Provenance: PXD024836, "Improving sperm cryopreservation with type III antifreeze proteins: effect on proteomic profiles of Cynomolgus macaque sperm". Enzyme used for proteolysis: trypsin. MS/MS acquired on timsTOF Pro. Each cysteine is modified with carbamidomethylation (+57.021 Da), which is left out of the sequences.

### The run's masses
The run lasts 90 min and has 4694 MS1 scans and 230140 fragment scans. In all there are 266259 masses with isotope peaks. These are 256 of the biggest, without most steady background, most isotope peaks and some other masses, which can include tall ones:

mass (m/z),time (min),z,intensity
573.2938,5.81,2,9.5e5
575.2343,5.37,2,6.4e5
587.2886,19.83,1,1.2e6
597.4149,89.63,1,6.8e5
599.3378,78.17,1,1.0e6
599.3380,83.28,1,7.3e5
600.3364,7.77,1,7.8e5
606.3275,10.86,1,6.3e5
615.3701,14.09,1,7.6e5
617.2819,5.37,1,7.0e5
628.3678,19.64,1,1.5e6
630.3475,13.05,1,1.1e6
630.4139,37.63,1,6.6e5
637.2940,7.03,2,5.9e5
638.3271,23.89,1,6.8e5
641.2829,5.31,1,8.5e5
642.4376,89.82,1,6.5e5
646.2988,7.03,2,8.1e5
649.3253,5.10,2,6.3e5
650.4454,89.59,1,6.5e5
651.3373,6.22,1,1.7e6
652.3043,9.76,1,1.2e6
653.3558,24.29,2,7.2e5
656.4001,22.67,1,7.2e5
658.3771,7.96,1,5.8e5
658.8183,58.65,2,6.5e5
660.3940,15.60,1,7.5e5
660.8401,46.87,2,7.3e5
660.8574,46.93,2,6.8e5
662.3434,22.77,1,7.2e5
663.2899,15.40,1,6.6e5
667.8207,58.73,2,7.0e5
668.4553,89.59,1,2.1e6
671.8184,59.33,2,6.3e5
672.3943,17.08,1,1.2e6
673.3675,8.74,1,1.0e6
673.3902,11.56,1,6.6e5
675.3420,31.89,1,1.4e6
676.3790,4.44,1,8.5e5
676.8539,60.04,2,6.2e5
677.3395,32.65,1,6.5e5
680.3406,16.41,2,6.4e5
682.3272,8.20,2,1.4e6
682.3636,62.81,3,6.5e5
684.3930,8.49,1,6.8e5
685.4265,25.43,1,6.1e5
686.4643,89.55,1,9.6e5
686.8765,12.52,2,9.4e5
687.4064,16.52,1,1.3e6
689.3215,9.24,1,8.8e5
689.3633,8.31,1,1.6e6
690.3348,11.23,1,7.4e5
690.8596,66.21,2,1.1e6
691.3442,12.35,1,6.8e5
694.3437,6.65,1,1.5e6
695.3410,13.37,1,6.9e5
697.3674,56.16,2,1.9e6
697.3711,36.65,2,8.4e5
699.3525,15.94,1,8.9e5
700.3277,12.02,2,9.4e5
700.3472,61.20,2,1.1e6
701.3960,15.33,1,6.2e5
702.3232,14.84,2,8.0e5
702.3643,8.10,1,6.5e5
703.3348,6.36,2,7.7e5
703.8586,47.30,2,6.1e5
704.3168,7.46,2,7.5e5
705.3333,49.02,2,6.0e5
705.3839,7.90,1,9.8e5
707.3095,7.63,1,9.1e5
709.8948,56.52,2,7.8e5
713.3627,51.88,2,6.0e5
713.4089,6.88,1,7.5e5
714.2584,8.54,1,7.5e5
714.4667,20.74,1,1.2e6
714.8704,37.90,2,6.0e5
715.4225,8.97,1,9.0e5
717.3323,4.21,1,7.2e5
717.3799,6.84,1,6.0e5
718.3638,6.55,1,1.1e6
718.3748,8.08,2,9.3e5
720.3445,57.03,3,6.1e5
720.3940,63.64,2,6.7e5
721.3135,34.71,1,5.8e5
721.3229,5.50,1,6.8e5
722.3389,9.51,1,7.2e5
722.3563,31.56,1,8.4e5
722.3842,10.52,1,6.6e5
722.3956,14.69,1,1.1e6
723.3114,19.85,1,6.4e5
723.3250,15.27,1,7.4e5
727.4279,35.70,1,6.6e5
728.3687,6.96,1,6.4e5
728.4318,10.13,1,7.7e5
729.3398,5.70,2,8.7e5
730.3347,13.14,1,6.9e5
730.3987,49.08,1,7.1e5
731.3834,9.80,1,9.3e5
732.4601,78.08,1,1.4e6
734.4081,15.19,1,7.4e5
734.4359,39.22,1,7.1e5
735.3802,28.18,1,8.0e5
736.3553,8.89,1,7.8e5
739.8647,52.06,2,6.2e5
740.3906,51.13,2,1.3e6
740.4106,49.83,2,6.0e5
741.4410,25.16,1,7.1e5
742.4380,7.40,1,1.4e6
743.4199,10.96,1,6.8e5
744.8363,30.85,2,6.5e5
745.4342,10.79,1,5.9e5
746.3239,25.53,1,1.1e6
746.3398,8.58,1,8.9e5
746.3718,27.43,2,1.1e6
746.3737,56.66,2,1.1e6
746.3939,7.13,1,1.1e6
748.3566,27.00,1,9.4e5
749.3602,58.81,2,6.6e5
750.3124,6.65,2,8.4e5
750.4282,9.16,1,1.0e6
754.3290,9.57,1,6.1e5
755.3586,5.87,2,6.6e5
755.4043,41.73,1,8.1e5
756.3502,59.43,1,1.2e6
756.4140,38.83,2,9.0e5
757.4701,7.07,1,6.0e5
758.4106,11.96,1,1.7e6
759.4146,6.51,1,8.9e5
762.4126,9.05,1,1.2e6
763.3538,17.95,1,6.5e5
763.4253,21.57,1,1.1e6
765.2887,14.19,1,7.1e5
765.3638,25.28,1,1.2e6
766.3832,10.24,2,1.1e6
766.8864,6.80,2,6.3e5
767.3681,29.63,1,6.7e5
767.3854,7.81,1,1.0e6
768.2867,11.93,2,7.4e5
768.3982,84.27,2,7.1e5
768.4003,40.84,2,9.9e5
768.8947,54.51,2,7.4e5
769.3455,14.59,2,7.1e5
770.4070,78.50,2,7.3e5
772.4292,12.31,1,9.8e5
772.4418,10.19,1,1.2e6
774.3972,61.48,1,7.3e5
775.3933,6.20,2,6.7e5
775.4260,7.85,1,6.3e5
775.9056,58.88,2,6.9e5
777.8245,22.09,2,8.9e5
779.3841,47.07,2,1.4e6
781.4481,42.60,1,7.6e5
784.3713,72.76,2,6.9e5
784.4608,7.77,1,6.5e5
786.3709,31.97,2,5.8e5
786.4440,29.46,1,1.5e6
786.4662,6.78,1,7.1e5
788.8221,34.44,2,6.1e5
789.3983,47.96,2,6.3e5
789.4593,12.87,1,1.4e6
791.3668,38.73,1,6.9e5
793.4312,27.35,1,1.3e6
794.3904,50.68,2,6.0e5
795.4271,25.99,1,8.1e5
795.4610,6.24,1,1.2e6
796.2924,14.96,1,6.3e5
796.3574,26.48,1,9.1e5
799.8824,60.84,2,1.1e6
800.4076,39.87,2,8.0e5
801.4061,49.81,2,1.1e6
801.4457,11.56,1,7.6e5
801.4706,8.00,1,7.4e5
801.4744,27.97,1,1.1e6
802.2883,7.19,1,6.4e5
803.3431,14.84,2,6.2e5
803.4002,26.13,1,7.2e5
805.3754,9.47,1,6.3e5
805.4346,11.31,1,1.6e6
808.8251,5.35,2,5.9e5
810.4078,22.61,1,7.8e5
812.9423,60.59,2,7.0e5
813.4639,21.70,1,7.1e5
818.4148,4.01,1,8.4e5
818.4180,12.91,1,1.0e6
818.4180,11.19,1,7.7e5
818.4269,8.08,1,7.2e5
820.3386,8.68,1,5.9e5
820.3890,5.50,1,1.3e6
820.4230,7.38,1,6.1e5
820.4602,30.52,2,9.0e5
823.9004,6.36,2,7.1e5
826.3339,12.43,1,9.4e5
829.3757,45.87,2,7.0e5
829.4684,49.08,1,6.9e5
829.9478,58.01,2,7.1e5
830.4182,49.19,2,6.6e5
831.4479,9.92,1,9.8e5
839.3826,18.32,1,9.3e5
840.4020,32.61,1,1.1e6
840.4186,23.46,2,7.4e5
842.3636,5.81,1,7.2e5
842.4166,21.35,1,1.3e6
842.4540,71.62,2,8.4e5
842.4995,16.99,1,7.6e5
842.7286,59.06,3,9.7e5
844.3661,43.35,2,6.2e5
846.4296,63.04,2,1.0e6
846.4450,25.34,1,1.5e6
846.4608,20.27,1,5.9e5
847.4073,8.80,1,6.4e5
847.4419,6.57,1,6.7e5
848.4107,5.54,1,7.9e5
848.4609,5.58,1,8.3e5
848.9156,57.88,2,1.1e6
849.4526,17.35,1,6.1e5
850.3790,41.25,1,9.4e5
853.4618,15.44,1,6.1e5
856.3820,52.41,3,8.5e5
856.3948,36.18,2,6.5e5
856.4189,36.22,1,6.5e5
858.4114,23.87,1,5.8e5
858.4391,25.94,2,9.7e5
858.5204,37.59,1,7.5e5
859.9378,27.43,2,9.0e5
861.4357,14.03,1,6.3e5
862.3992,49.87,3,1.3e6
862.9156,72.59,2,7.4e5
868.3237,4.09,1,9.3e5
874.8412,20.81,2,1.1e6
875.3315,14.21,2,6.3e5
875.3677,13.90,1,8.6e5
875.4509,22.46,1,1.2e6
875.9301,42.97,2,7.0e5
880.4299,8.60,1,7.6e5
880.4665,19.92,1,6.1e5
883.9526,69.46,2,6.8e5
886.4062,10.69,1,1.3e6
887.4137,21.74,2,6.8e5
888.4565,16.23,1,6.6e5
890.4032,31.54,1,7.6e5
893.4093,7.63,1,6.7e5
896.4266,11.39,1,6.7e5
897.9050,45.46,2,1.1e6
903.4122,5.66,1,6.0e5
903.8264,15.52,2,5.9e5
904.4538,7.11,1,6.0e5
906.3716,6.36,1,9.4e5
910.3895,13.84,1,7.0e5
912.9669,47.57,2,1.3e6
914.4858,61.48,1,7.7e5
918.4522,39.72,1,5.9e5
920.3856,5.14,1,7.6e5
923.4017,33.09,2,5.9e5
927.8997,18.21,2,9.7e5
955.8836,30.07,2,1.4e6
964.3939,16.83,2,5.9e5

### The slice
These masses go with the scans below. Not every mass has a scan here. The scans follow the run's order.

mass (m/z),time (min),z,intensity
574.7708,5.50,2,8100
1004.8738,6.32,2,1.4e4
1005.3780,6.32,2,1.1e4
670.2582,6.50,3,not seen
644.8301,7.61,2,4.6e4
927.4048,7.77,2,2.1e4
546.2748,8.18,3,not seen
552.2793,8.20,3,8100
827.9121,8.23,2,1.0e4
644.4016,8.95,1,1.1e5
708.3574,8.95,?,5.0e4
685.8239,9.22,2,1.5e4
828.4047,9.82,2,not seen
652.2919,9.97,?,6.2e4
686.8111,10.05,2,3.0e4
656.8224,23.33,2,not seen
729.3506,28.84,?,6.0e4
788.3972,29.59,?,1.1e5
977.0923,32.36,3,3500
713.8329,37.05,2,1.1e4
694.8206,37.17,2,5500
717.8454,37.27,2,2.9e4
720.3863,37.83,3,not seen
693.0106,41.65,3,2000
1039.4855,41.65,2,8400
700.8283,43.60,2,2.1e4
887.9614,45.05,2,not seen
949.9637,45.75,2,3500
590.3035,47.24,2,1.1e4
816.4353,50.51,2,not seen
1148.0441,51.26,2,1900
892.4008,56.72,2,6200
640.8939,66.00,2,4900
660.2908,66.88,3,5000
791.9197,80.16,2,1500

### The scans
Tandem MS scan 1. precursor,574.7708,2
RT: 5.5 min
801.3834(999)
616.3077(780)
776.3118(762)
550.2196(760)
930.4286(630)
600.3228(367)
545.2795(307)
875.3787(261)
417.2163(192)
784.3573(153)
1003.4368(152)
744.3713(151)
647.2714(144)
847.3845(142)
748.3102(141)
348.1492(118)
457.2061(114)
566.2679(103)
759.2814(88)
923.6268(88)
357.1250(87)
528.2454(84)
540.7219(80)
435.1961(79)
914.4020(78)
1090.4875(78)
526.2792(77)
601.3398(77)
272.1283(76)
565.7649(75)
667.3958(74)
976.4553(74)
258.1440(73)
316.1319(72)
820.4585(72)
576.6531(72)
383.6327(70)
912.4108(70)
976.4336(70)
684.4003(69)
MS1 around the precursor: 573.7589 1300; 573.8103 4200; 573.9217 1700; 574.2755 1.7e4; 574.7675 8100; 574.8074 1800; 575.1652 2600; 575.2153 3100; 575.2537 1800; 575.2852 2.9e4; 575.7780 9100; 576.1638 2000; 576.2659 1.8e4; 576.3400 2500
Putative IDs:
- AFEGQAQGANR (99%)
Matched peaks: y4 at 417.2163; y5 +Q at 545.2795; y6 +A at 616.3077; y7 +Q at 744.3713; y8 +G at 801.3834; y9 +E at 930.4286; b3 +AFE at 348.1492; y2-NH3 at 272.1283; y5-NH3 at 528.2454; y8-NH3 at 784.3573; y9-H2O at 912.4108; y9-NH3++ at 457.2061; prec-H2O++ at 565.7649; prec-NH3++ at 566.2679

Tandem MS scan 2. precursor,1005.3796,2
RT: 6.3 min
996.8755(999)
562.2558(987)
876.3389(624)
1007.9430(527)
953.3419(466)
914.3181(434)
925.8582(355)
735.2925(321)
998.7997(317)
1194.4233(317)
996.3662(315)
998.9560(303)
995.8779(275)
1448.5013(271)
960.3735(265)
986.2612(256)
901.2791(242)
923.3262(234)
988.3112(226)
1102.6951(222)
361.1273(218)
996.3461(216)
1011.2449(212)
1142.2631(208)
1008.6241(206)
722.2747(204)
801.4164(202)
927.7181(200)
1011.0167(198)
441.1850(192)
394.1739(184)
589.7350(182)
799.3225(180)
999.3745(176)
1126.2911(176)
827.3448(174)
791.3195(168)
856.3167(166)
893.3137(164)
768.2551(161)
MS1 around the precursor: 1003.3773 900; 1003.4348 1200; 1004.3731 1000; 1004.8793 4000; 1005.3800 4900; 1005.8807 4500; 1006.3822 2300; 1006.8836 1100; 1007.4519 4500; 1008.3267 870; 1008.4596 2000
Putative IDs: none found

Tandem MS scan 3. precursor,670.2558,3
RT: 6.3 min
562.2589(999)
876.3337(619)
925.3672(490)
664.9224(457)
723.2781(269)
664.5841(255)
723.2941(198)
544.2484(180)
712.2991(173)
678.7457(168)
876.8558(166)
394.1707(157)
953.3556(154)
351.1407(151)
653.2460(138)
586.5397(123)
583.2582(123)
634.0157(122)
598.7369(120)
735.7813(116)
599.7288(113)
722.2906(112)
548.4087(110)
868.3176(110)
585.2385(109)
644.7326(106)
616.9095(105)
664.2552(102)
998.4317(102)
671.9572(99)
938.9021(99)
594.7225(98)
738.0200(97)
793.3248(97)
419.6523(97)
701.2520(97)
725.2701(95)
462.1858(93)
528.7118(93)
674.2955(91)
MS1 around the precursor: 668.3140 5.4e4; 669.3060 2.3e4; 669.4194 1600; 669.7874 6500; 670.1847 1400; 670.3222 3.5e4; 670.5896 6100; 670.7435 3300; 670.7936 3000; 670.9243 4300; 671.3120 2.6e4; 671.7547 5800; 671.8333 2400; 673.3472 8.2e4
Putative IDs:
- CPPNAHYESCACPASCK (90%)
Matched peaks: y3 +SCK at 394.1707; y5 +PA at 562.2589; y6 +C at 722.2906; y7 +A at 793.3248; y8 +C at 953.3556; y15++ at 876.3337; y16+++ +P at 616.9095; b9++ at 528.7118; y5-H2O at 544.2484; prec-H2O+++ at 664.2552; prec-NH3+++ at 664.5841; PNAHY internal at 583.2582; PNAHYE internal at 712.2991; prec-NH3+++ M+1 at 664.9224

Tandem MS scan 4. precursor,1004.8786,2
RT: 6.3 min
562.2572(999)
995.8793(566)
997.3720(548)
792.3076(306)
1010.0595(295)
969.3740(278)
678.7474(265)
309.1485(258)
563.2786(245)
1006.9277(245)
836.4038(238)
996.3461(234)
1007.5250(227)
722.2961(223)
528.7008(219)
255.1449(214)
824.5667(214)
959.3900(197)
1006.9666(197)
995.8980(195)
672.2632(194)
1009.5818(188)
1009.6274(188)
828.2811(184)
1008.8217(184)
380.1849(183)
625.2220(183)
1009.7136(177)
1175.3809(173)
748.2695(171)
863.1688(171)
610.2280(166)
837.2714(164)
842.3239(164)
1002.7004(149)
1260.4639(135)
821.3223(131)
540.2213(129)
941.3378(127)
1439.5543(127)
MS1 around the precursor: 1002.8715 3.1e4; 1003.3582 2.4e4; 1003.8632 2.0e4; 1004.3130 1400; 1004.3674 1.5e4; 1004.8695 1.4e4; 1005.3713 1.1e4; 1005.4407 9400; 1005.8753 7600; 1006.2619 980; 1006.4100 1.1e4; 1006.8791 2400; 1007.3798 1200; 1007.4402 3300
Putative IDs:
- CPPNAHYESCACPASCK (90%)
Matched peaks: y5 at 562.2572; y6 +C at 722.2961; b5 at 540.2213; b8 +HYE at 969.3740; prec-H2O++ at 995.8793

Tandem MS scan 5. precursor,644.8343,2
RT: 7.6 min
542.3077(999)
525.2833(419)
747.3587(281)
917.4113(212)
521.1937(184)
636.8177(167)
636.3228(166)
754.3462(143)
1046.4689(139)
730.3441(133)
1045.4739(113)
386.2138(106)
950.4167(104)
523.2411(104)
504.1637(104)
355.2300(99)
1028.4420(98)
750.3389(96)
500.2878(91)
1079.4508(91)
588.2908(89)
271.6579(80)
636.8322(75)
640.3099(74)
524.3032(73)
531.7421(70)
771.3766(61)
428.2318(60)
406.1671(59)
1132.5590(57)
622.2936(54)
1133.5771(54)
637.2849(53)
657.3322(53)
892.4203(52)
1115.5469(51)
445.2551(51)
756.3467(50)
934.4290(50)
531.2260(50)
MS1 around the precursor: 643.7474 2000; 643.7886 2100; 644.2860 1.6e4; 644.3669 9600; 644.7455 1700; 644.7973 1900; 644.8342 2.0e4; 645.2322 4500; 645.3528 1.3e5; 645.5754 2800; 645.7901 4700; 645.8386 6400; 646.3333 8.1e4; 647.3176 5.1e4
Putative IDs:
- LLQYNDPNRR (99%)
Matched peaks: y3 +NRR at 445.2551; y4 +P at 542.3077; y5 +D at 657.3322; y6 +N at 771.3766; y7 +Y at 934.4290; y8++ +Q at 531.7421; y9++ +L at 588.2908; b3 +LLQ at 355.2300; b6 +YND at 747.3587; y3-NH3 at 428.2318; y4-NH3 at 525.2833; y5-NH3 at 640.3099; y6-NH3 at 754.3462; y7-NH3 at 917.4113; y8-NH3 at 1045.4739; y8-NH3++ at 523.2411; b4-H2O at 500.2878; b6-NH3 at 730.3441; prec-NH3++ at 636.3228; QYN internal at 406.1671; QYND internal at 521.1937; y8-NH3 M+1 at 1046.4689

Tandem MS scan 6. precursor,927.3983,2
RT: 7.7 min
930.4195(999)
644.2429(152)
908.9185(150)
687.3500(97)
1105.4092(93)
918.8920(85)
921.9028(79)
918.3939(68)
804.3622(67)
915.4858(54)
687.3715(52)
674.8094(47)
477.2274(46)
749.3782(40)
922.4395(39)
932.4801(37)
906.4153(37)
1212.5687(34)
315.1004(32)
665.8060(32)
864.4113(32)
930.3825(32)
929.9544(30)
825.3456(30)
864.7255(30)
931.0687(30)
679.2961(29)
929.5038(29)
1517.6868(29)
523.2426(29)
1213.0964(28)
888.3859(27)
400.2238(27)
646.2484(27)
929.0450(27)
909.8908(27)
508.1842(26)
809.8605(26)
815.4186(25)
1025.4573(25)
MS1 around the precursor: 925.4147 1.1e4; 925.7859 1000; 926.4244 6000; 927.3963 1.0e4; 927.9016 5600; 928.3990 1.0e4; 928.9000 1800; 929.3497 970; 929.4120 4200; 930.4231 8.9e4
Putative IDs:
- SCTSAHTSTGDGTAMITR (45%)
Matched peaks: y8 at 864.4113; b6 at 644.2429; b11 at 1105.4092; y13-NH3++ at 665.8060; prec-H2O++ at 918.3939; prec-NH3++ at 918.8920

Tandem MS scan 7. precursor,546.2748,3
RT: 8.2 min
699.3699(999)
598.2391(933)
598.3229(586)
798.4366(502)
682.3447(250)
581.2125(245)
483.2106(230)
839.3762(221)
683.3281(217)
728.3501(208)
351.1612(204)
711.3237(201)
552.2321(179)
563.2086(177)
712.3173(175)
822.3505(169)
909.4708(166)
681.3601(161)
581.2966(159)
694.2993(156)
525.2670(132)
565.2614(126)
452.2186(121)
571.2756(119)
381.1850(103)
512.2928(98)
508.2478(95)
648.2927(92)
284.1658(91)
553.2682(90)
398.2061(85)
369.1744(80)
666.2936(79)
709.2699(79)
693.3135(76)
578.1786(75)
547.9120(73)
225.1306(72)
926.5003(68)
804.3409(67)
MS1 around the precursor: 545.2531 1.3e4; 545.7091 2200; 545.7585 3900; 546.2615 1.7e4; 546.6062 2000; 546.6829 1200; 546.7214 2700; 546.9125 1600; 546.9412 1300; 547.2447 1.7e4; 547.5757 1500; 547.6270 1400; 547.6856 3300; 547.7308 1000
Putative IDs:
- [-18.0106]-EKENDLQVTSLNHK (70%)
Matched peaks: y2 +HK at 284.1658; y3 +N at 398.2061; y5 +SL at 598.3229; y6 +T at 699.3699; y7 +V at 798.4366; y8 +Q at 926.5003; b3 +[-18.0106]-EKE at 369.1744; b4 +N at 483.2106; b5 +D at 598.2391; b6 +L at 711.3237; b7 +Q at 839.3762; y3-NH3 at 381.1850; y5-NH3 at 581.2966; y6-H2O at 681.3601; y6-NH3 at 682.3447; y8-NH3 at 909.4708; b3-H2O at 351.1612; b5-NH3 at 581.2125; b6-H2O at 693.3135; b6-NH3 at 694.2993; b7-NH3 at 822.3505; a6 at 683.3281; SLNH internal at 452.2186

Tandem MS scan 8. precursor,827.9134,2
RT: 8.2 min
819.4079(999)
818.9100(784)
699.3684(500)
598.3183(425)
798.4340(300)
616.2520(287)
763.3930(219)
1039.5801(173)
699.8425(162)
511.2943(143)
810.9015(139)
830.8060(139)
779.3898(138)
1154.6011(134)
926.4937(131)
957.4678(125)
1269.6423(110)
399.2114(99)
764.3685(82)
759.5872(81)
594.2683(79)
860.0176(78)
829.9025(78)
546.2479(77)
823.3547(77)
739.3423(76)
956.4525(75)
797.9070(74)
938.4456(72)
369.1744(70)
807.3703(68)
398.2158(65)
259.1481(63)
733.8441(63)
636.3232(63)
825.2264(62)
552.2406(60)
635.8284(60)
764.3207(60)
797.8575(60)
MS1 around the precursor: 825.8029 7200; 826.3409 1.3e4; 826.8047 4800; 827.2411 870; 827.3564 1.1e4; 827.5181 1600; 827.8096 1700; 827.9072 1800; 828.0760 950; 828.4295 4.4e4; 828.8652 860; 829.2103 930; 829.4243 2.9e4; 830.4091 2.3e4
Putative IDs:
- EKENDLQVTSLNHK (99%)
Matched peaks: y3 +NHK at 398.2158; y4 +L at 511.2943; y5 +S at 598.3183; y6 +T at 699.3684; y7 +V at 798.4340; y8 +Q at 926.4937; y9 +L at 1039.5801; y10 +D at 1154.6011; y13++ +KEN at 763.3930; b5 at 616.2520; b8 +LQV at 956.4525; b3-H2O at 369.1744; b8-H2O at 938.4456; prec-H2O++ at 818.9100; prec-NH3++ at 819.4079

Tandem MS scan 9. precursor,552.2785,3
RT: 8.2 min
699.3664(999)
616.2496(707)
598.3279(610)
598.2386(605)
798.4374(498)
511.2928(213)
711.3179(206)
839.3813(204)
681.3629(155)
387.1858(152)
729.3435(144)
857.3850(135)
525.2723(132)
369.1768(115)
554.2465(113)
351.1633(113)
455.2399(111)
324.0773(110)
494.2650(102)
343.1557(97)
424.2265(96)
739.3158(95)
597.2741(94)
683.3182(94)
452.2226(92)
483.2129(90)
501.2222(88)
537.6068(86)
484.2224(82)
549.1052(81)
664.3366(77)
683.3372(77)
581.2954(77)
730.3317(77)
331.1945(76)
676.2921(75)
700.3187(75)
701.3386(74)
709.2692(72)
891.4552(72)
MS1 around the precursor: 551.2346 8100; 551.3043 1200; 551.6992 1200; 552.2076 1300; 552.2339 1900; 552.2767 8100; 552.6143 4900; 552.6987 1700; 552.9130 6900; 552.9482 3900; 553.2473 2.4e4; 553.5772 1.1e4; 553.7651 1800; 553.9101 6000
Same neutral mass as scan 8, at another charge and at about the same time. Recurring here: that scan's b5, y4, y5, y6 and y7.
Putative IDs:
- EKENDLQVTSLNHK (99%)
Matched peaks: y4 at 511.2928; y5 +S at 598.3279; y6 +T at 699.3664; y7 +V at 798.4374; b3 +EKE at 387.1858; b4 +N at 501.2222; b5 +D at 616.2496; b6 +L at 729.3435; b7 +Q at 857.3850; y4-NH3 at 494.2650; y5-NH3 at 581.2954; y6-H2O at 681.3629; y8-NH3++ at 455.2399; b3-H2O at 369.1768; b4-H2O at 483.2129; b5-H2O at 598.2386; b6-H2O at 711.3179; b7-H2O at 839.3813; a6 at 701.3386; NDL internal at 343.1557; SLNH internal at 452.2226

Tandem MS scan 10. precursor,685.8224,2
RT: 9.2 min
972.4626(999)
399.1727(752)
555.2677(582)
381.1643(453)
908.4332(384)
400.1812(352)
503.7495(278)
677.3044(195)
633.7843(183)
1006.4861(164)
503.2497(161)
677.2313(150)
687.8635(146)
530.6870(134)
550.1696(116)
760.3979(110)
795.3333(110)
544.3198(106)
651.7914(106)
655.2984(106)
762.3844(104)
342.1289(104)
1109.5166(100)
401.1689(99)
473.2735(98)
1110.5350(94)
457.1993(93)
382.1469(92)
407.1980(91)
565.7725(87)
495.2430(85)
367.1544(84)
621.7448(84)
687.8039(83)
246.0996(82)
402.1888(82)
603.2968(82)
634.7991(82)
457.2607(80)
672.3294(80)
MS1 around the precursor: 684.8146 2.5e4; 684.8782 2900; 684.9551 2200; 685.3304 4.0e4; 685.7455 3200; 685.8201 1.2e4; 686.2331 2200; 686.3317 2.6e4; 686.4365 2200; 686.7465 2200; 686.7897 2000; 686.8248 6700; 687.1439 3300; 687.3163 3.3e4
Putative IDs:
- NFHPDSEAAINR (75%)
Matched peaks: y4 at 473.2735; y5 +A at 544.3198; y7 +SE at 760.3979; y9 +PD at 972.4626; y10 +H at 1109.5166; y10++ at 555.2677; b3 +NFH at 399.1727; b3-H2O at 381.1643; b3-NH3 at 382.1469; prec-NH3++ at 677.3044

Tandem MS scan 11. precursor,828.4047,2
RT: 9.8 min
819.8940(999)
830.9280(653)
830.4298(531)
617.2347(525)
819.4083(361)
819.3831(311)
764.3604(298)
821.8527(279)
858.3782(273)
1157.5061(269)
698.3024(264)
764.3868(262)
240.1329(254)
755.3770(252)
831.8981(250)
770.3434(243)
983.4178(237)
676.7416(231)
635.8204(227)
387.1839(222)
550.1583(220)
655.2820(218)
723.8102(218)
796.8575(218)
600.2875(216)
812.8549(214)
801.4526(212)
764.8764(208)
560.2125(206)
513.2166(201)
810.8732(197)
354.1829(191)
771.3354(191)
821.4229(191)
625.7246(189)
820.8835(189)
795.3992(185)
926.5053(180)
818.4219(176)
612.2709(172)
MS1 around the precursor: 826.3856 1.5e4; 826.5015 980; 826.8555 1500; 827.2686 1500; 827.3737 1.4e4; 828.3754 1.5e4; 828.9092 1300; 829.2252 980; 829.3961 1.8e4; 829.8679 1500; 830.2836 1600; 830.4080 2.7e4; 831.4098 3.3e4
Against scan 9, the neutral mass is about 0.98 Da heavier. Shared peaks include scan 9's b3. Moved by the same mass: scan 9's b5 to 617.2347, b7 to 858.3782.
Putative IDs:
- EKEN[+0.9840]DLQVTSLNHK (50%)
Matched peaks: y8 at 926.5053; b3 +EKE at 387.1839; b5 +N[+0.9840]D at 617.2347; b7 +LQ at 858.3782; y13-NH3++ at 755.3770; b2-H2O at 240.1329; prec-H2O++ at 819.4083; prec-NH3++ at 819.8940

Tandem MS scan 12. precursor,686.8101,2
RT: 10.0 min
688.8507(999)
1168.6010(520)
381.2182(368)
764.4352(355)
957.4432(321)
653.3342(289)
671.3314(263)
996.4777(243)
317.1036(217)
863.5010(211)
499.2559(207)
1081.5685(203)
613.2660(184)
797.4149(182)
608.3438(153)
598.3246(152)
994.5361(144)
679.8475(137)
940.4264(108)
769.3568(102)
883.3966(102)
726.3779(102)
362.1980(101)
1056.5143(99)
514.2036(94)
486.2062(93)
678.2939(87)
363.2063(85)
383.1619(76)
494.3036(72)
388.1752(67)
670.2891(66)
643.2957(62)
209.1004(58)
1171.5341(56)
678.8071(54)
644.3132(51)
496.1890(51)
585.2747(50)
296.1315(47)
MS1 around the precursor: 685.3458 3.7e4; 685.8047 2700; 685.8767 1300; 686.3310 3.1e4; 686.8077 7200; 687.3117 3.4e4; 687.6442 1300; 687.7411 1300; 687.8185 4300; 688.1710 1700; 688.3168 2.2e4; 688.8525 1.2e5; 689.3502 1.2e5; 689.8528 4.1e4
Putative IDs:
- SNDVCAQVHSQK (99%)
Matched peaks: y3 +SQK at 362.1980; y4 +H at 499.2559; y5 +V at 598.3246; y6 +Q at 726.3779; y7 +A at 797.4149; y8 +C at 957.4432; y9 +V at 1056.5143; y10 +D at 1171.5341; y11++ +N at 643.2957; b3 +SND at 317.1036; y8-NH3 at 940.4264; prec-NH3++ at 678.2939

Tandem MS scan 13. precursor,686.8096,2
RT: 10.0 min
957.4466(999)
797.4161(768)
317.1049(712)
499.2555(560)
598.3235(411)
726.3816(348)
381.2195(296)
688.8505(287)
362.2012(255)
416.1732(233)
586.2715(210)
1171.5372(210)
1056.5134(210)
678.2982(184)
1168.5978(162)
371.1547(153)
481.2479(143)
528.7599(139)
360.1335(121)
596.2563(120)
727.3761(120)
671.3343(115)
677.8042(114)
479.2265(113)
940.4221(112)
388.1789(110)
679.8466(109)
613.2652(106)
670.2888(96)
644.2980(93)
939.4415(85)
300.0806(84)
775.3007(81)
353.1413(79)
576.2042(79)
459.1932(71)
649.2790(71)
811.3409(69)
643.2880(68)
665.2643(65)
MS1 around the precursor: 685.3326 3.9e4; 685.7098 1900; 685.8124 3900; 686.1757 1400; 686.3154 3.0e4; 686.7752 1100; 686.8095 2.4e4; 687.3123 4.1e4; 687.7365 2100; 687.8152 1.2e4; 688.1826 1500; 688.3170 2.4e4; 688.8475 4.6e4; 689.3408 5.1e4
The same precursor as scan 12 and at about the same time. Shared peaks include scan 12's y4, y5, y6, y7, y8, y9, y10 and y11++.
Putative IDs:
- SNDVCAQVHSQK (99%)
Matched peaks: y3 +SQK at 362.2012; y4 +H at 499.2555; y5 +V at 598.3235; y6 +Q at 726.3816; y7 +A at 797.4161; y8 +C at 957.4466; y8++ at 479.2265; y9 +V at 1056.5134; y9++ at 528.7599; y10 +D at 1171.5372; y10++ at 586.2715; y11++ +N at 643.2880; b3 +SND at 317.1049; b4 +V at 416.1732; b5 +C at 576.2042; b7 +AQ at 775.3007; y4-H2O at 481.2479; y8-H2O at 939.4415; y8-NH3 at 940.4221; b3-NH3 at 300.0806; a4 at 388.1789; prec-H2O++ at 677.8042; prec-NH3++ at 678.2982; VCAQ internal at 459.1932

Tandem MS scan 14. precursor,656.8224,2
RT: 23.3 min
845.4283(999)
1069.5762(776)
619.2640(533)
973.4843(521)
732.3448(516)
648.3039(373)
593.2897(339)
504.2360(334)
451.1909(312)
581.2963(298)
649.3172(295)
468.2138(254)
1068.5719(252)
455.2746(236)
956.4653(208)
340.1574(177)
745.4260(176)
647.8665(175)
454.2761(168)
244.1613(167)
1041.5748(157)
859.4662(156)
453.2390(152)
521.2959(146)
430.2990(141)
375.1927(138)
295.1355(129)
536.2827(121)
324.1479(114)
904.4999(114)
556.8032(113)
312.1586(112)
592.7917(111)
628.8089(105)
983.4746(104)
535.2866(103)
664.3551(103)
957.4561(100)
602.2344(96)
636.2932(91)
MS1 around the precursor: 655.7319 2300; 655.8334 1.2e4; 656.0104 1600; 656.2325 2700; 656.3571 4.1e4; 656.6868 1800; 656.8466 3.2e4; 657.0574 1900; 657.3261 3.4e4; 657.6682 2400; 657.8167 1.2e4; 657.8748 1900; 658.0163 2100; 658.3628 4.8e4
Putative IDs:
- GAT[-18.0106]QQILDEAER (85%)
Matched peaks: y3 +AER at 375.1927; y4 +E at 504.2360; y5 +D at 619.2640; y6 +L at 732.3448; y7 +I at 845.4283; y8 +Q at 973.4843; y10++ +T[-18.0106]Q at 592.7917; b4 at 340.1574; b5 +Q at 468.2138; b6 +I at 581.2963; y5-NH3 at 602.2344; y8-NH3 at 956.4653; b5-NH3 at 451.1909; prec-NH3++ at 648.3039; T[-18.0106]QQI internal at 453.2390

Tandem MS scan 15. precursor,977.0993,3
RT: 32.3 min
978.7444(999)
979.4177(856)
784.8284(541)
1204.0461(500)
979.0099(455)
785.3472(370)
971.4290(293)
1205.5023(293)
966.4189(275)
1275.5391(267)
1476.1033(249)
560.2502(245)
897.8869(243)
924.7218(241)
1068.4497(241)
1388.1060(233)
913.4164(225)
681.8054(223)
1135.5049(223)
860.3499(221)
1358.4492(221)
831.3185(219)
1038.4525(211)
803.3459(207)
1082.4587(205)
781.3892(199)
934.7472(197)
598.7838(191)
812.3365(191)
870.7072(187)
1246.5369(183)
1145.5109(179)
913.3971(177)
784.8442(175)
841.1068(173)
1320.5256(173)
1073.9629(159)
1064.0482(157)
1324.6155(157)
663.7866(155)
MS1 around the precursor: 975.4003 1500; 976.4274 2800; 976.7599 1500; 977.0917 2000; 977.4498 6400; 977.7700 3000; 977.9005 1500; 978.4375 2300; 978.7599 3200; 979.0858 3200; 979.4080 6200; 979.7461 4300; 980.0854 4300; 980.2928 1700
Putative IDs:
- ERAPEPTTQWQEDPEPEDQNLYEK (90%)
Matched peaks: y8 at 1038.4525; y9 +P at 1135.5049; y13++ at 803.3459; b7 at 781.3892; b10++ +TQW at 598.7838; b11 +Q at 1324.6155; b13++ +ED at 784.8442; b15++ +PE at 897.8869; b18++ +PED at 1068.4497; y10-H2O at 1246.5369; prec-NH3+++ at 971.4290

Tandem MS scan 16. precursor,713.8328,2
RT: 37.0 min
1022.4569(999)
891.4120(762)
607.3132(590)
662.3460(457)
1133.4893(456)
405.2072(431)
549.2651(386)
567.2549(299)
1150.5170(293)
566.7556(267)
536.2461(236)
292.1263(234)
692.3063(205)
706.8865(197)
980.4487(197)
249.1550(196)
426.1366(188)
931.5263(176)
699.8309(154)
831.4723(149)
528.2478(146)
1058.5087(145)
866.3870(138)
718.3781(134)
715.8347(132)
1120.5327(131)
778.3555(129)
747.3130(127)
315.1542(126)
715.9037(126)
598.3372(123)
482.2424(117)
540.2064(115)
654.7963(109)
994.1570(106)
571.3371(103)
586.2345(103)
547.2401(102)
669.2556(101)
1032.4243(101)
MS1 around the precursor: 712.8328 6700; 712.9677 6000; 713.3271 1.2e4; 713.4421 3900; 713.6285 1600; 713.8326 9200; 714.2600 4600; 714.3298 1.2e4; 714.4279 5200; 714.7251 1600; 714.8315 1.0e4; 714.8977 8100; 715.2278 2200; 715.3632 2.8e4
Putative IDs:
- LYQMNDLCIEK (99%)
Matched peaks: y4 at 549.2651; y5 +L at 662.3460; y7 +ND at 891.4120; y8 +M at 1022.4569; y9 +Q at 1150.5170; b3 +LYQ at 405.2072; b4 +M at 536.2461; y9-H2O++ at 566.7556; b6-H2O at 747.3130; b9-H2O at 1133.4893; a2 at 249.1550; YQ internal at 292.1263; y9-H2O++ M+1 at 567.2549

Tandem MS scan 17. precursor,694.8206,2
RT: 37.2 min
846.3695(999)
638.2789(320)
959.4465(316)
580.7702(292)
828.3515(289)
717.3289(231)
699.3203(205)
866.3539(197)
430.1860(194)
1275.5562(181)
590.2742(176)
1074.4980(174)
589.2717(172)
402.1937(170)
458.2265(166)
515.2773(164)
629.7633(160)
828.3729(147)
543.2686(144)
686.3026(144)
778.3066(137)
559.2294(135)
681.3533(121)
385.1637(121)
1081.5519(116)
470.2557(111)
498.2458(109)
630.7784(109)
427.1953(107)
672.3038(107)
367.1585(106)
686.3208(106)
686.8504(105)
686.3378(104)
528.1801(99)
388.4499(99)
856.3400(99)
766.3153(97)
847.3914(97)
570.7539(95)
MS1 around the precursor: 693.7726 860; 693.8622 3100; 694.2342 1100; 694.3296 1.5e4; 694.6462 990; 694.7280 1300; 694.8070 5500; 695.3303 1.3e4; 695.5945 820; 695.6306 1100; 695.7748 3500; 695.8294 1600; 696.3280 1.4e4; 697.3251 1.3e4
Putative IDs:
- IDSNIEQMSSHK (99%)
Matched peaks: y4 at 458.2265; y5 +M at 589.2717; y6 +Q at 717.3289; y7 +E at 846.3695; y8 +I at 959.4465; y10++ +SN at 580.7702; y11 +D at 1275.5562; y11++ at 638.2789; b4 at 430.1860; b5 +I at 543.2686; b6 +E at 672.3038; y6-H2O at 699.3203; y7-H2O at 828.3729; y11-NH3++ at 629.7633; a4 at 402.1937; a5 at 515.2773; prec-NH3++ at 686.3208

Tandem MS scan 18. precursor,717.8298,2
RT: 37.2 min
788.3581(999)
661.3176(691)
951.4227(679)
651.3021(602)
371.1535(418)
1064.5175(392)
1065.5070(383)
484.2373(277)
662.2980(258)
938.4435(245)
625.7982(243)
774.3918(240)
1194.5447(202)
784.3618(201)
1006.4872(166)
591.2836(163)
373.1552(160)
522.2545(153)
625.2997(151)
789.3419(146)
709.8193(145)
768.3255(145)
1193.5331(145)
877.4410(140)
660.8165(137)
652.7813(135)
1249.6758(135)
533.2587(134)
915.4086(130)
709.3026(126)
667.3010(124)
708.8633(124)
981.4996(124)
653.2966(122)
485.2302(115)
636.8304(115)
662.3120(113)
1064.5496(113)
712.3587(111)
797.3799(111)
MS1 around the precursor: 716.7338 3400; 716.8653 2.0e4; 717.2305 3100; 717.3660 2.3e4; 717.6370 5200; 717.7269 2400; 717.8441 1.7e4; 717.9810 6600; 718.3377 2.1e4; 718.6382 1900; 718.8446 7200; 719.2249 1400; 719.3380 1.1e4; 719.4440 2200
Putative IDs:
- [+42.0106]-AQELYHEEFAR (99%)
Matched peaks: y4 at 522.2545; y5 +E at 651.3021; y6 +H at 788.3581; y7 +Y at 951.4227; y8 +L at 1064.5175; y9 +E at 1193.5331; y10++ +Q at 661.3176; b3 +[+42.0106]-AQE at 371.1535; b4 +L at 484.2373; b6 +YH at 784.3618; y9 M+1 at 1194.5447

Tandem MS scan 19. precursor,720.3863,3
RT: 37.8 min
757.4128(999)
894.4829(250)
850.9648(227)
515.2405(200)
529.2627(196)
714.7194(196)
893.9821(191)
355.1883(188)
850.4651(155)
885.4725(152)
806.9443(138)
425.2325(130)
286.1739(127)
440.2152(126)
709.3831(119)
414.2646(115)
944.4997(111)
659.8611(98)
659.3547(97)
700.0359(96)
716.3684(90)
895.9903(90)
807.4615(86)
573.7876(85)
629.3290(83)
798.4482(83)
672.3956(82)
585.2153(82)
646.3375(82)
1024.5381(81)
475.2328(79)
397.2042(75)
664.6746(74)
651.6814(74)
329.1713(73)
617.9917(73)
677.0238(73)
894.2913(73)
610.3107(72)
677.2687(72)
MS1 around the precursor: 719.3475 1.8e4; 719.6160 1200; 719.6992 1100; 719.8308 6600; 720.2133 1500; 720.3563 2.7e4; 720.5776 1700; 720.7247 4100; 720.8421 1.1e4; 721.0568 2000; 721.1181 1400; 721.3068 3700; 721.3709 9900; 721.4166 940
Putative IDs:
- LGTTSSVPVLDGPHPVTSPVAK (90%)
Matched peaks: y4 at 414.2646; y13++ at 659.3547; y15++ +PV at 757.4128; y16++ +V at 806.9443; y17++ +S at 850.4651; y18++ +S at 893.9821; y19++ +T at 944.4997; b7 at 646.3375; y16-NH3++ at 798.4482; y18-NH3++ at 885.4725; b4-H2O at 355.1883; b6-H2O at 529.2627; prec-NH3+++ at 714.7194; PVLD internal at 425.2325; y13++ M+1 at 659.8611; y17++ M+1 at 850.9648; y18++ M+1 at 894.4829

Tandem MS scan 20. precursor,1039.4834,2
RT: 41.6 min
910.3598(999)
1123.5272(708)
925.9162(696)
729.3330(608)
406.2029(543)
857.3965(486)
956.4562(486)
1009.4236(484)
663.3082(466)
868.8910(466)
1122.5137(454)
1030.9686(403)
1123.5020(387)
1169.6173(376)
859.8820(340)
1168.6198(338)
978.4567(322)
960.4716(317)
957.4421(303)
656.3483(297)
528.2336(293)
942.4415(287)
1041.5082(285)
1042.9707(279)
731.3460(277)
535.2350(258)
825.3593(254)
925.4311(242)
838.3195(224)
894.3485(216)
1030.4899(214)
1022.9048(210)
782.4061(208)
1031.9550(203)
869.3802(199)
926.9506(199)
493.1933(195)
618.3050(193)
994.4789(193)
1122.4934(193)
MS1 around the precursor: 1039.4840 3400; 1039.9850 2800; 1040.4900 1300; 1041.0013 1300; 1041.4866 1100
Putative IDs:
- DILSN[+0.9840]GQQVLVCSQEGSSR (85%)
- DILSNGQ[+0.9840]QVLVCSQEGSSR (5%)
The fragments leave the site open.
Matched peaks under the best match: y4 at 406.2029; y5 +E at 535.2350; y6 +Q at 663.3082; y8 +CS at 910.3598; y9 +V at 1009.4236; y10 +L at 1122.5137; y15++ at 825.3593; y16++ +S at 868.8910; y17++ +L at 925.4311; b7 at 729.3330; b8 +Q at 857.3965; b9 +V at 956.4562; b11 +LV at 1168.6198; y16-H2O++ at 859.8820; prec-H2O++ at 1030.4899; prec-NH3++ at 1030.9686; b11 M+1 at 1169.6173

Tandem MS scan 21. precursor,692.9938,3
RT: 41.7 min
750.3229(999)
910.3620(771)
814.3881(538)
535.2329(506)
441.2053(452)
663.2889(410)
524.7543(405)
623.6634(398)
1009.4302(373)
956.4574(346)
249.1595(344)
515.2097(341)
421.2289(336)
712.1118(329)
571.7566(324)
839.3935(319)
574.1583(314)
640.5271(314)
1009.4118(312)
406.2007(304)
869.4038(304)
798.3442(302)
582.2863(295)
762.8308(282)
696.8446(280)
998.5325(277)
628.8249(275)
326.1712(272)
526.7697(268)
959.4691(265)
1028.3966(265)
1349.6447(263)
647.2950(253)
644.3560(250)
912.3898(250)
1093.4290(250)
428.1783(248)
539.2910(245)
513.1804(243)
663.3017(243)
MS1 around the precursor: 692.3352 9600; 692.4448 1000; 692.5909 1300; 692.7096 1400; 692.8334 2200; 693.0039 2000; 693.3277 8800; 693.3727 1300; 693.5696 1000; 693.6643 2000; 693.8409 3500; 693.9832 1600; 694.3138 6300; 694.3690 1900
Relative to scan 20, the neutral mass is about 0.99 Da lighter. Shared peaks include scan 20's y4, y6, y8 and y9.
Putative IDs:
- DILSNGQQVLVCSQEGSSR (90%)
Matched peaks: y4 at 406.2007; y6 +QE at 663.3017; y8 +CS at 910.3620; y9 +V at 1009.4302; y12 +QVL at 1349.6447; b6-H2O at 582.2863; b8-NH3 at 839.3935

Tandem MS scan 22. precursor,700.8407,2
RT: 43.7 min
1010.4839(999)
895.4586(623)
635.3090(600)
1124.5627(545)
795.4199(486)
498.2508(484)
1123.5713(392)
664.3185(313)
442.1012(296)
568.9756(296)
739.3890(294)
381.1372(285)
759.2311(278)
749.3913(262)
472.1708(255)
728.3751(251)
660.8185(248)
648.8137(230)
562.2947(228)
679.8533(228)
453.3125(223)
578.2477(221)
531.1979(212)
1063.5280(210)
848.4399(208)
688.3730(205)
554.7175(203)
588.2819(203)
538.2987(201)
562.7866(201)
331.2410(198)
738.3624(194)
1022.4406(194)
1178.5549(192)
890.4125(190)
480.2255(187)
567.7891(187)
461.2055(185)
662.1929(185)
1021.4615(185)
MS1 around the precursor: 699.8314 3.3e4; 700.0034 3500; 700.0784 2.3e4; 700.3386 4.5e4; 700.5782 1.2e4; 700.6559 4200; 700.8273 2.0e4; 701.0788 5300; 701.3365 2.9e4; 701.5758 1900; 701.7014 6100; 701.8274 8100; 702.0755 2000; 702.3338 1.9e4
Putative IDs:
- NYLDFIHTYSK (99%)
Matched peaks: y4 at 498.2508; y5 +H at 635.3090; y7 +FI at 895.4586; y8 +D at 1010.4839; y9 +L at 1123.5713

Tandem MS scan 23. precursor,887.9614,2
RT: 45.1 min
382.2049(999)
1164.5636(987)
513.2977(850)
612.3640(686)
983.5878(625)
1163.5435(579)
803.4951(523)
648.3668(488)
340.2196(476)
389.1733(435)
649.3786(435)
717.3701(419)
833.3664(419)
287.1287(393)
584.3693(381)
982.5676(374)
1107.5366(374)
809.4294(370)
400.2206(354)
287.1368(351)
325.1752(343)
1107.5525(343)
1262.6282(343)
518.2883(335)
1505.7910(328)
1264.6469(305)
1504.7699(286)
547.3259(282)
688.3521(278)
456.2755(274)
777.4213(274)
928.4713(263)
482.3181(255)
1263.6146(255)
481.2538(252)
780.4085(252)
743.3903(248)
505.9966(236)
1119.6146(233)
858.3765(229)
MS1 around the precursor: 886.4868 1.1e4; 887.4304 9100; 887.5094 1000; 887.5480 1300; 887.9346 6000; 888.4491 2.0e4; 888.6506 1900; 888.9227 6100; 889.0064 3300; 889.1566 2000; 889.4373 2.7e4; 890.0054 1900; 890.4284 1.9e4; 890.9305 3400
Putative IDs:
- SAIAGLVGEEAETFRPK (90%)
Matched peaks: y4 at 547.3259; y5 +T at 648.3668; y6 +E at 777.4213; y10 at 1163.5435; y11 +V at 1262.6282; y12++ +L at 688.3521; b5 at 400.2206; b6 +L at 513.2977; b7 +V at 612.3640; y14-H2O++ at 743.3903; b5-H2O at 382.2049; b9-H2O at 780.4085; a7 at 584.3693

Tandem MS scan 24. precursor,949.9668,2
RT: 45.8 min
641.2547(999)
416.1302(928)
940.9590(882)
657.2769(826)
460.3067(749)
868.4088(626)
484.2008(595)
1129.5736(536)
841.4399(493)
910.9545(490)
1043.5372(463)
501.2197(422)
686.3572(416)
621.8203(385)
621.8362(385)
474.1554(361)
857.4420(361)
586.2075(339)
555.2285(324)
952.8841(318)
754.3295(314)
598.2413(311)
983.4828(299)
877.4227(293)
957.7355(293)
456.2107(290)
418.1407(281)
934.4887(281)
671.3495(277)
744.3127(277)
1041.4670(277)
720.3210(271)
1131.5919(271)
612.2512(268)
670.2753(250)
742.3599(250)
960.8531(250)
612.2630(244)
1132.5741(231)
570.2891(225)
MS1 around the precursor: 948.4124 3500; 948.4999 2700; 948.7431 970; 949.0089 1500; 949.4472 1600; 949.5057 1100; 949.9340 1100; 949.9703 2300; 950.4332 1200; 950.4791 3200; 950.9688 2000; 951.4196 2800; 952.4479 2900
Putative IDs:
- ADNDIGAISTTGHGESILK (40%)
Matched peaks: y4 at 460.3067; y11 at 1129.5736; y12++ +I at 621.8362; b4 at 416.1302; b7 +IGA at 657.2769; b15++ at 720.3210; b11-H2O at 1041.4670; b18-NH3++ at 868.4088; prec-H2O++ at 940.9590

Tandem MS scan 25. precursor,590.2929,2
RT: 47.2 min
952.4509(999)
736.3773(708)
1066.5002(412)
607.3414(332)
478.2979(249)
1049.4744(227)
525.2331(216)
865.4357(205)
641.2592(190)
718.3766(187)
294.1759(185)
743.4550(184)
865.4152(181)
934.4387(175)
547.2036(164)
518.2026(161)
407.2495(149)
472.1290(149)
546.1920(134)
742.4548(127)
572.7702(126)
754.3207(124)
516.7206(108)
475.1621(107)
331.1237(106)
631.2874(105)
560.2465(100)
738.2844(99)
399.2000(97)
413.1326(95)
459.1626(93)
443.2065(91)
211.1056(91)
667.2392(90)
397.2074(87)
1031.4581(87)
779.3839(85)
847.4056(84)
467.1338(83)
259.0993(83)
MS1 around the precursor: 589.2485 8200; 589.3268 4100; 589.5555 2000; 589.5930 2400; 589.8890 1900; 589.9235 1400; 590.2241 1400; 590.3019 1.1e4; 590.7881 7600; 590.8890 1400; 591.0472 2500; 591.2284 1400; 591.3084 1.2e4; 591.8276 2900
Putative IDs:
- LNSEEEALFK (99%)
Matched peaks: y2 +FK at 294.1759; y4 +AL at 478.2979; y5 +E at 607.3414; y6 +E at 736.3773; y7 +E at 865.4357; y8 +S at 952.4509; y9 +N at 1066.5002; y6-H2O at 718.3766; y7-H2O at 847.4056; y8-H2O at 934.4387; y9-NH3 at 1049.4744; y9-NH3++ at 525.2331; b2-NH3 at 211.1056; NSE internal at 331.1237; EEAL internal at 443.2065; SEEE internal at 475.1621

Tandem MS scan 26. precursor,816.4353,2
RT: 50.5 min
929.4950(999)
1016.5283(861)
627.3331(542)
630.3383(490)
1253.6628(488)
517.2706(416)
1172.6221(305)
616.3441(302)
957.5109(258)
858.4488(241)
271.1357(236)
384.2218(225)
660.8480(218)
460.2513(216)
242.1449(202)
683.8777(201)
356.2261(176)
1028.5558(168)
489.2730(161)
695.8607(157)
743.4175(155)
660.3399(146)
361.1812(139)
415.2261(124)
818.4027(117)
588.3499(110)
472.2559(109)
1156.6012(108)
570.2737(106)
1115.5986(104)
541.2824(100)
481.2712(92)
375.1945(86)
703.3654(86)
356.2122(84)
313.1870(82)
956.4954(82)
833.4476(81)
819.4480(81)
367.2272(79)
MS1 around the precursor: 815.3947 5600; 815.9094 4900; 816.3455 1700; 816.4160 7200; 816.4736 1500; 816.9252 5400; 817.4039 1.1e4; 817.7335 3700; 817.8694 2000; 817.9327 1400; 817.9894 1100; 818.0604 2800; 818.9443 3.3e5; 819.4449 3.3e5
Putative IDs:
- AAVAFGVSPSSGLLEAR (90%)
Matched peaks: y3 +EAR at 375.1945; y9 at 929.4950; y10 +S at 1016.5283; y11 +V at 1115.5986; y12 +G at 1172.6221; y13++ +F at 660.3399; y14++ +A at 695.8607; b3 +AAV at 242.1449; b4 +A at 313.1870; b5 +F at 460.2513; b6 +G at 517.2706; b7 +V at 616.3441; b8 +S at 703.3654; b11-H2O at 956.4954; LLE internal at 356.2122

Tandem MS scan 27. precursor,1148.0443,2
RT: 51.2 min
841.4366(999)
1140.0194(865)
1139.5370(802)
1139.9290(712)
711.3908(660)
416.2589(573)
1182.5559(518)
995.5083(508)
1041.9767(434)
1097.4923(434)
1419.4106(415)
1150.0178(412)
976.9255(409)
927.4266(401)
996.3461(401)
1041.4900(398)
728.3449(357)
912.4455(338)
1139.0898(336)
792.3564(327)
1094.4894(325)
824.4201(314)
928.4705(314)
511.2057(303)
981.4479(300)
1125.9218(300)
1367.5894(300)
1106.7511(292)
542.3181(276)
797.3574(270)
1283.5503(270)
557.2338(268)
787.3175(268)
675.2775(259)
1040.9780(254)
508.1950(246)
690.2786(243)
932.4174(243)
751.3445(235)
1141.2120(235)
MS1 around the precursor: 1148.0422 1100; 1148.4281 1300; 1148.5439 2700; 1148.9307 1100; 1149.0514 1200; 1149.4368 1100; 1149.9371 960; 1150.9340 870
Putative IDs:
- TIIDGNQVSGEDAGNNFFLQR (60%)
Matched peaks: y3 +LQR at 416.2589; y8 at 995.5083; y19++ at 1040.9780; b8 at 841.4366; b9 +S at 928.4705; b8-NH3 at 824.4201; b11-NH3 at 1097.4923; b13-NH3 at 1283.5503; prec-NH3++ at 1139.5370

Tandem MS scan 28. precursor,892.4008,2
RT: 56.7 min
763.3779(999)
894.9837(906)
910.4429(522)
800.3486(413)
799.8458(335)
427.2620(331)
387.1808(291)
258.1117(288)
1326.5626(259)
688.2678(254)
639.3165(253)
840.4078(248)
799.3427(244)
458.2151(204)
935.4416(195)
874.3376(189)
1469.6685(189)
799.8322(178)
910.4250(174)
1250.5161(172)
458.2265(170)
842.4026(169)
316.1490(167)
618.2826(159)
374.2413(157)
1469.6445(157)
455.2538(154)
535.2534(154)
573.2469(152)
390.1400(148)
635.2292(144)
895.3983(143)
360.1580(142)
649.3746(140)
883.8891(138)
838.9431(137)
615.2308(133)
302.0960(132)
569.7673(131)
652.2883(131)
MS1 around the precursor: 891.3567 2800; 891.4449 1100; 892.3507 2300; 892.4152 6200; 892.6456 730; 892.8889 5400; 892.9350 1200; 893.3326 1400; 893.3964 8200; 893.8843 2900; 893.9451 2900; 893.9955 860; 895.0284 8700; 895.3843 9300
Putative IDs:
- SVEAADDWFSDDSLVK (99%)
Matched peaks: y7 at 763.3779; y8 +F at 910.4429; y11 +DDW at 1326.5626; y14++ +EAA at 799.3427; b3 +SVE at 316.1490; b4 +A at 387.1808; b5 +A at 458.2265; b6 +D at 573.2469; b7 +D at 688.2678; b8 +W at 874.3376; prec-NH3++ at 883.8891; ADD internal at 302.0960; y14++ M+1 at 799.8458; y14++ M+2 at 800.3486

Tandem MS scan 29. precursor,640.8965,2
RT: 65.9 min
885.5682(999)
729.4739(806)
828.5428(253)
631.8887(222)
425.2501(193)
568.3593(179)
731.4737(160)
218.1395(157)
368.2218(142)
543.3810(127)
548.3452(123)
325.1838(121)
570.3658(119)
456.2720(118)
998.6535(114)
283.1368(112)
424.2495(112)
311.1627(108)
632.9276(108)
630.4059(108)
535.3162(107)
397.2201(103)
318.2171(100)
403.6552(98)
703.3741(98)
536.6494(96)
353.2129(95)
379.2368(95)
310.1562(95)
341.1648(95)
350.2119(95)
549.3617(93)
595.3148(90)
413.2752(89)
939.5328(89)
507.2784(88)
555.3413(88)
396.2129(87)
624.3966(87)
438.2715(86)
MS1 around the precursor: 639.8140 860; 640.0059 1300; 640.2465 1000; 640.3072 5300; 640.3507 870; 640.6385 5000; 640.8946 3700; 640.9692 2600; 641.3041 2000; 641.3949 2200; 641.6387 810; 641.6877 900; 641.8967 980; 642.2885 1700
Putative IDs:
- GAGPIGVVSLLVAK (90%)
Matched peaks: y5 at 543.3810; y6 +S at 630.4059; y7 +V at 729.4739; y8 +V at 828.5428; y9 +G at 885.5682; y10 +I at 998.6535; y11++ +P at 548.3452; b4 at 283.1368; b5 +I at 396.2129; y4-NH3 at 413.2752; y12-NH3++ at 568.3593; a5 at 368.2218; prec-H2O++ at 631.8887; GPIG internal at 325.1838

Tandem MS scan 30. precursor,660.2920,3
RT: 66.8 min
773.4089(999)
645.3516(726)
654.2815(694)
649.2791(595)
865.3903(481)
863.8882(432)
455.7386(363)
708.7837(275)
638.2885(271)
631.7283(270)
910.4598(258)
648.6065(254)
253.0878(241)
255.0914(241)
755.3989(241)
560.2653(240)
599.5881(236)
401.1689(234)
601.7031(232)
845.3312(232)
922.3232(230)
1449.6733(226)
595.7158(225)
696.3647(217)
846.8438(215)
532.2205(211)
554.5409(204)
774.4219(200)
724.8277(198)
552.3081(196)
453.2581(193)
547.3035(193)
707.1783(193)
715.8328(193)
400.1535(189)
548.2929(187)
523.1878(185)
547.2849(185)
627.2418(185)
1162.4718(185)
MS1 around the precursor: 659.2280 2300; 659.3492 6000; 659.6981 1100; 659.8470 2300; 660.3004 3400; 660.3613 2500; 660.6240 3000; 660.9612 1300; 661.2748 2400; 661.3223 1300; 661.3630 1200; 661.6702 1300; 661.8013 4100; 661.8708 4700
Putative IDs:
- DHFMEDFFHQVEEIR (90%)
Matched peaks: y5 at 645.3516; y6 +Q at 773.4089; y7 +H at 910.4598; y7++ at 455.7386; y11++ at 724.8277; y13++ +FM at 863.8882; b2 +DH at 253.0878; b3 +F at 400.1535; b7 at 922.3232; y6-H2O at 755.3989; y11-H2O++ at 715.8328; b11-NH3++ at 708.7837; prec-H2O+++ at 654.2815

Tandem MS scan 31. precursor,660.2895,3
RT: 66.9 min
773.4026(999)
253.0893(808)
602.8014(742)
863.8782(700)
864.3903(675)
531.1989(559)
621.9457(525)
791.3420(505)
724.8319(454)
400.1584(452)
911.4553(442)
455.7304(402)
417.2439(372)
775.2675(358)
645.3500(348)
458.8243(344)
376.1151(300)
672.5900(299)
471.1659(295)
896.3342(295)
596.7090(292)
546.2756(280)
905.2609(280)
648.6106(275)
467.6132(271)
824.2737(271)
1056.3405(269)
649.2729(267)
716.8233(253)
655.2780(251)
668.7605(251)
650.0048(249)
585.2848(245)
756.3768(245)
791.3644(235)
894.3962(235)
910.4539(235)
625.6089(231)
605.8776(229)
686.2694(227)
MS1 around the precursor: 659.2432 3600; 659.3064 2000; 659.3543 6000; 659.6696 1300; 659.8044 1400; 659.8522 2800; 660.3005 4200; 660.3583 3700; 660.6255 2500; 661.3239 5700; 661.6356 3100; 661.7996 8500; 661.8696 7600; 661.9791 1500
The same precursor as scan 30 and at about the same time. Recurring here: scan 30's b2, b3, y5, y6, y7, y7++, y11++ and y13++.
Putative IDs:
- DHFMEDFFHQVEEIR (99%)
Matched peaks: y3 +EIR at 417.2439; y4 +E at 546.2756; y5 +V at 645.3500; y6 +Q at 773.4026; y7 +H at 910.4539; y7++ at 455.7304; y9++ +FF at 602.8014; y11++ +ED at 724.8319; y13++ +FM at 863.8782; y14+++ +H at 621.9457; b2 +DH at 253.0893; b3 +F at 400.1584; b4 +M at 531.1989; b6 +ED at 775.2675; y6-NH3 at 756.3768; MED internal at 376.1151

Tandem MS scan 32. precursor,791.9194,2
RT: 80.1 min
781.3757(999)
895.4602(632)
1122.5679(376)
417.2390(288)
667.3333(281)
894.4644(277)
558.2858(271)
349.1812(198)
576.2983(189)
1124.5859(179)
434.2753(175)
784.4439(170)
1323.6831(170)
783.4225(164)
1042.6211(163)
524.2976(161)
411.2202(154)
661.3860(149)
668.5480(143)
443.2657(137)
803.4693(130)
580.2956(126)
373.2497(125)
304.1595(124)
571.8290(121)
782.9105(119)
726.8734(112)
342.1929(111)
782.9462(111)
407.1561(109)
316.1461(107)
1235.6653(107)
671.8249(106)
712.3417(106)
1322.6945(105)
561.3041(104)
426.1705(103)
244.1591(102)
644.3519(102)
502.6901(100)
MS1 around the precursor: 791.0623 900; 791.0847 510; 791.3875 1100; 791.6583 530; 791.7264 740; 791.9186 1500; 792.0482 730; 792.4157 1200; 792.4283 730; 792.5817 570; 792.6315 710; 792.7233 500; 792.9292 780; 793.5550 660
Putative IDs:
- LFSLDLLNSYLER (99%)
Matched peaks: y2 +ER at 304.1595; y3 +L at 417.2390; y4 +Y at 580.2956; y5 +S at 667.3333; y6 +N at 781.3757; y7 +L at 894.4644; y9 +DL at 1122.5679; y10 +L at 1235.6653; y11 +S at 1322.6945; b5 at 576.2983; y12-NH3++ at 726.8734; b4-H2O at 443.2657; b5-H2O at 558.2858; b7-H2O at 784.4439; prec-H2O++ at 782.9105; prec-NH3++ at 783.4225; SLD internal at 316.1461

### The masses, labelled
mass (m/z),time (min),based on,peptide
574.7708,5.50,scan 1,AFEGQAQGANR
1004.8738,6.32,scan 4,CPPNAHYESCACPASCK
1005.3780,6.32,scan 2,unknown
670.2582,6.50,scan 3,CPPNAHYESCACPASCK
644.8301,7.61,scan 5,LLQYNDPNRR
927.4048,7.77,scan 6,SCTSAHTSTGDGTAMITR (only a guess)
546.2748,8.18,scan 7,[-18.0106]-EKENDLQVTSLNHK (uncertain)
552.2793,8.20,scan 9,EKENDLQVTSLNHK
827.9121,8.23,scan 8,EKENDLQVTSLNHK
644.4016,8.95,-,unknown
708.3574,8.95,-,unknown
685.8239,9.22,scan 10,NFHPDSEAAINR (uncertain)
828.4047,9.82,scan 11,EKEN[+0.9840]DLQVTSLNHK (uncertain)
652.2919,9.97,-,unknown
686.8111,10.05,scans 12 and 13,SNDVCAQVHSQK
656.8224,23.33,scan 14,GAT[-18.0106]QQILDEAER
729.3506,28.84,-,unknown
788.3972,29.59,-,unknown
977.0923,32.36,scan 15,ERAPEPTTQWQEDPEPEDQNLYEK
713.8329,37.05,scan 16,LYQMNDLCIEK
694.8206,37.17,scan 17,IDSNIEQMSSHK
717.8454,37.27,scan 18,[+42.0106]-AQELYHEEFAR
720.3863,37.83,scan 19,LGTTSSVPVLDGPHPVTSPVAK
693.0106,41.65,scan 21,DILSNGQQVLVCSQEGSSR
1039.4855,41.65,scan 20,DILSN[+0.9840]GQQVLVCSQEGSSR (site uncertain)
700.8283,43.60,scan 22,NYLDFIHTYSK
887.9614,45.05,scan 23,SAIAGLVGEEAETFRPK
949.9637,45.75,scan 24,ADNDIGAISTTGHGESILK (only a guess)
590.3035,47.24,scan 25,LNSEEEALFK
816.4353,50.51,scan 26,AAVAFGVSPSSGLLEAR
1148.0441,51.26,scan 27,TIIDGNQVSGEDAGNNFFLQR (uncertain)
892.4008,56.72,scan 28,SVEAADDWFSDDSLVK
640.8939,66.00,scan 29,GAGPIGVVSLLVAK
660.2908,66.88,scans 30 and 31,DHFMEDFFHQVEEIR
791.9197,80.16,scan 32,LFSLDLLNSYLER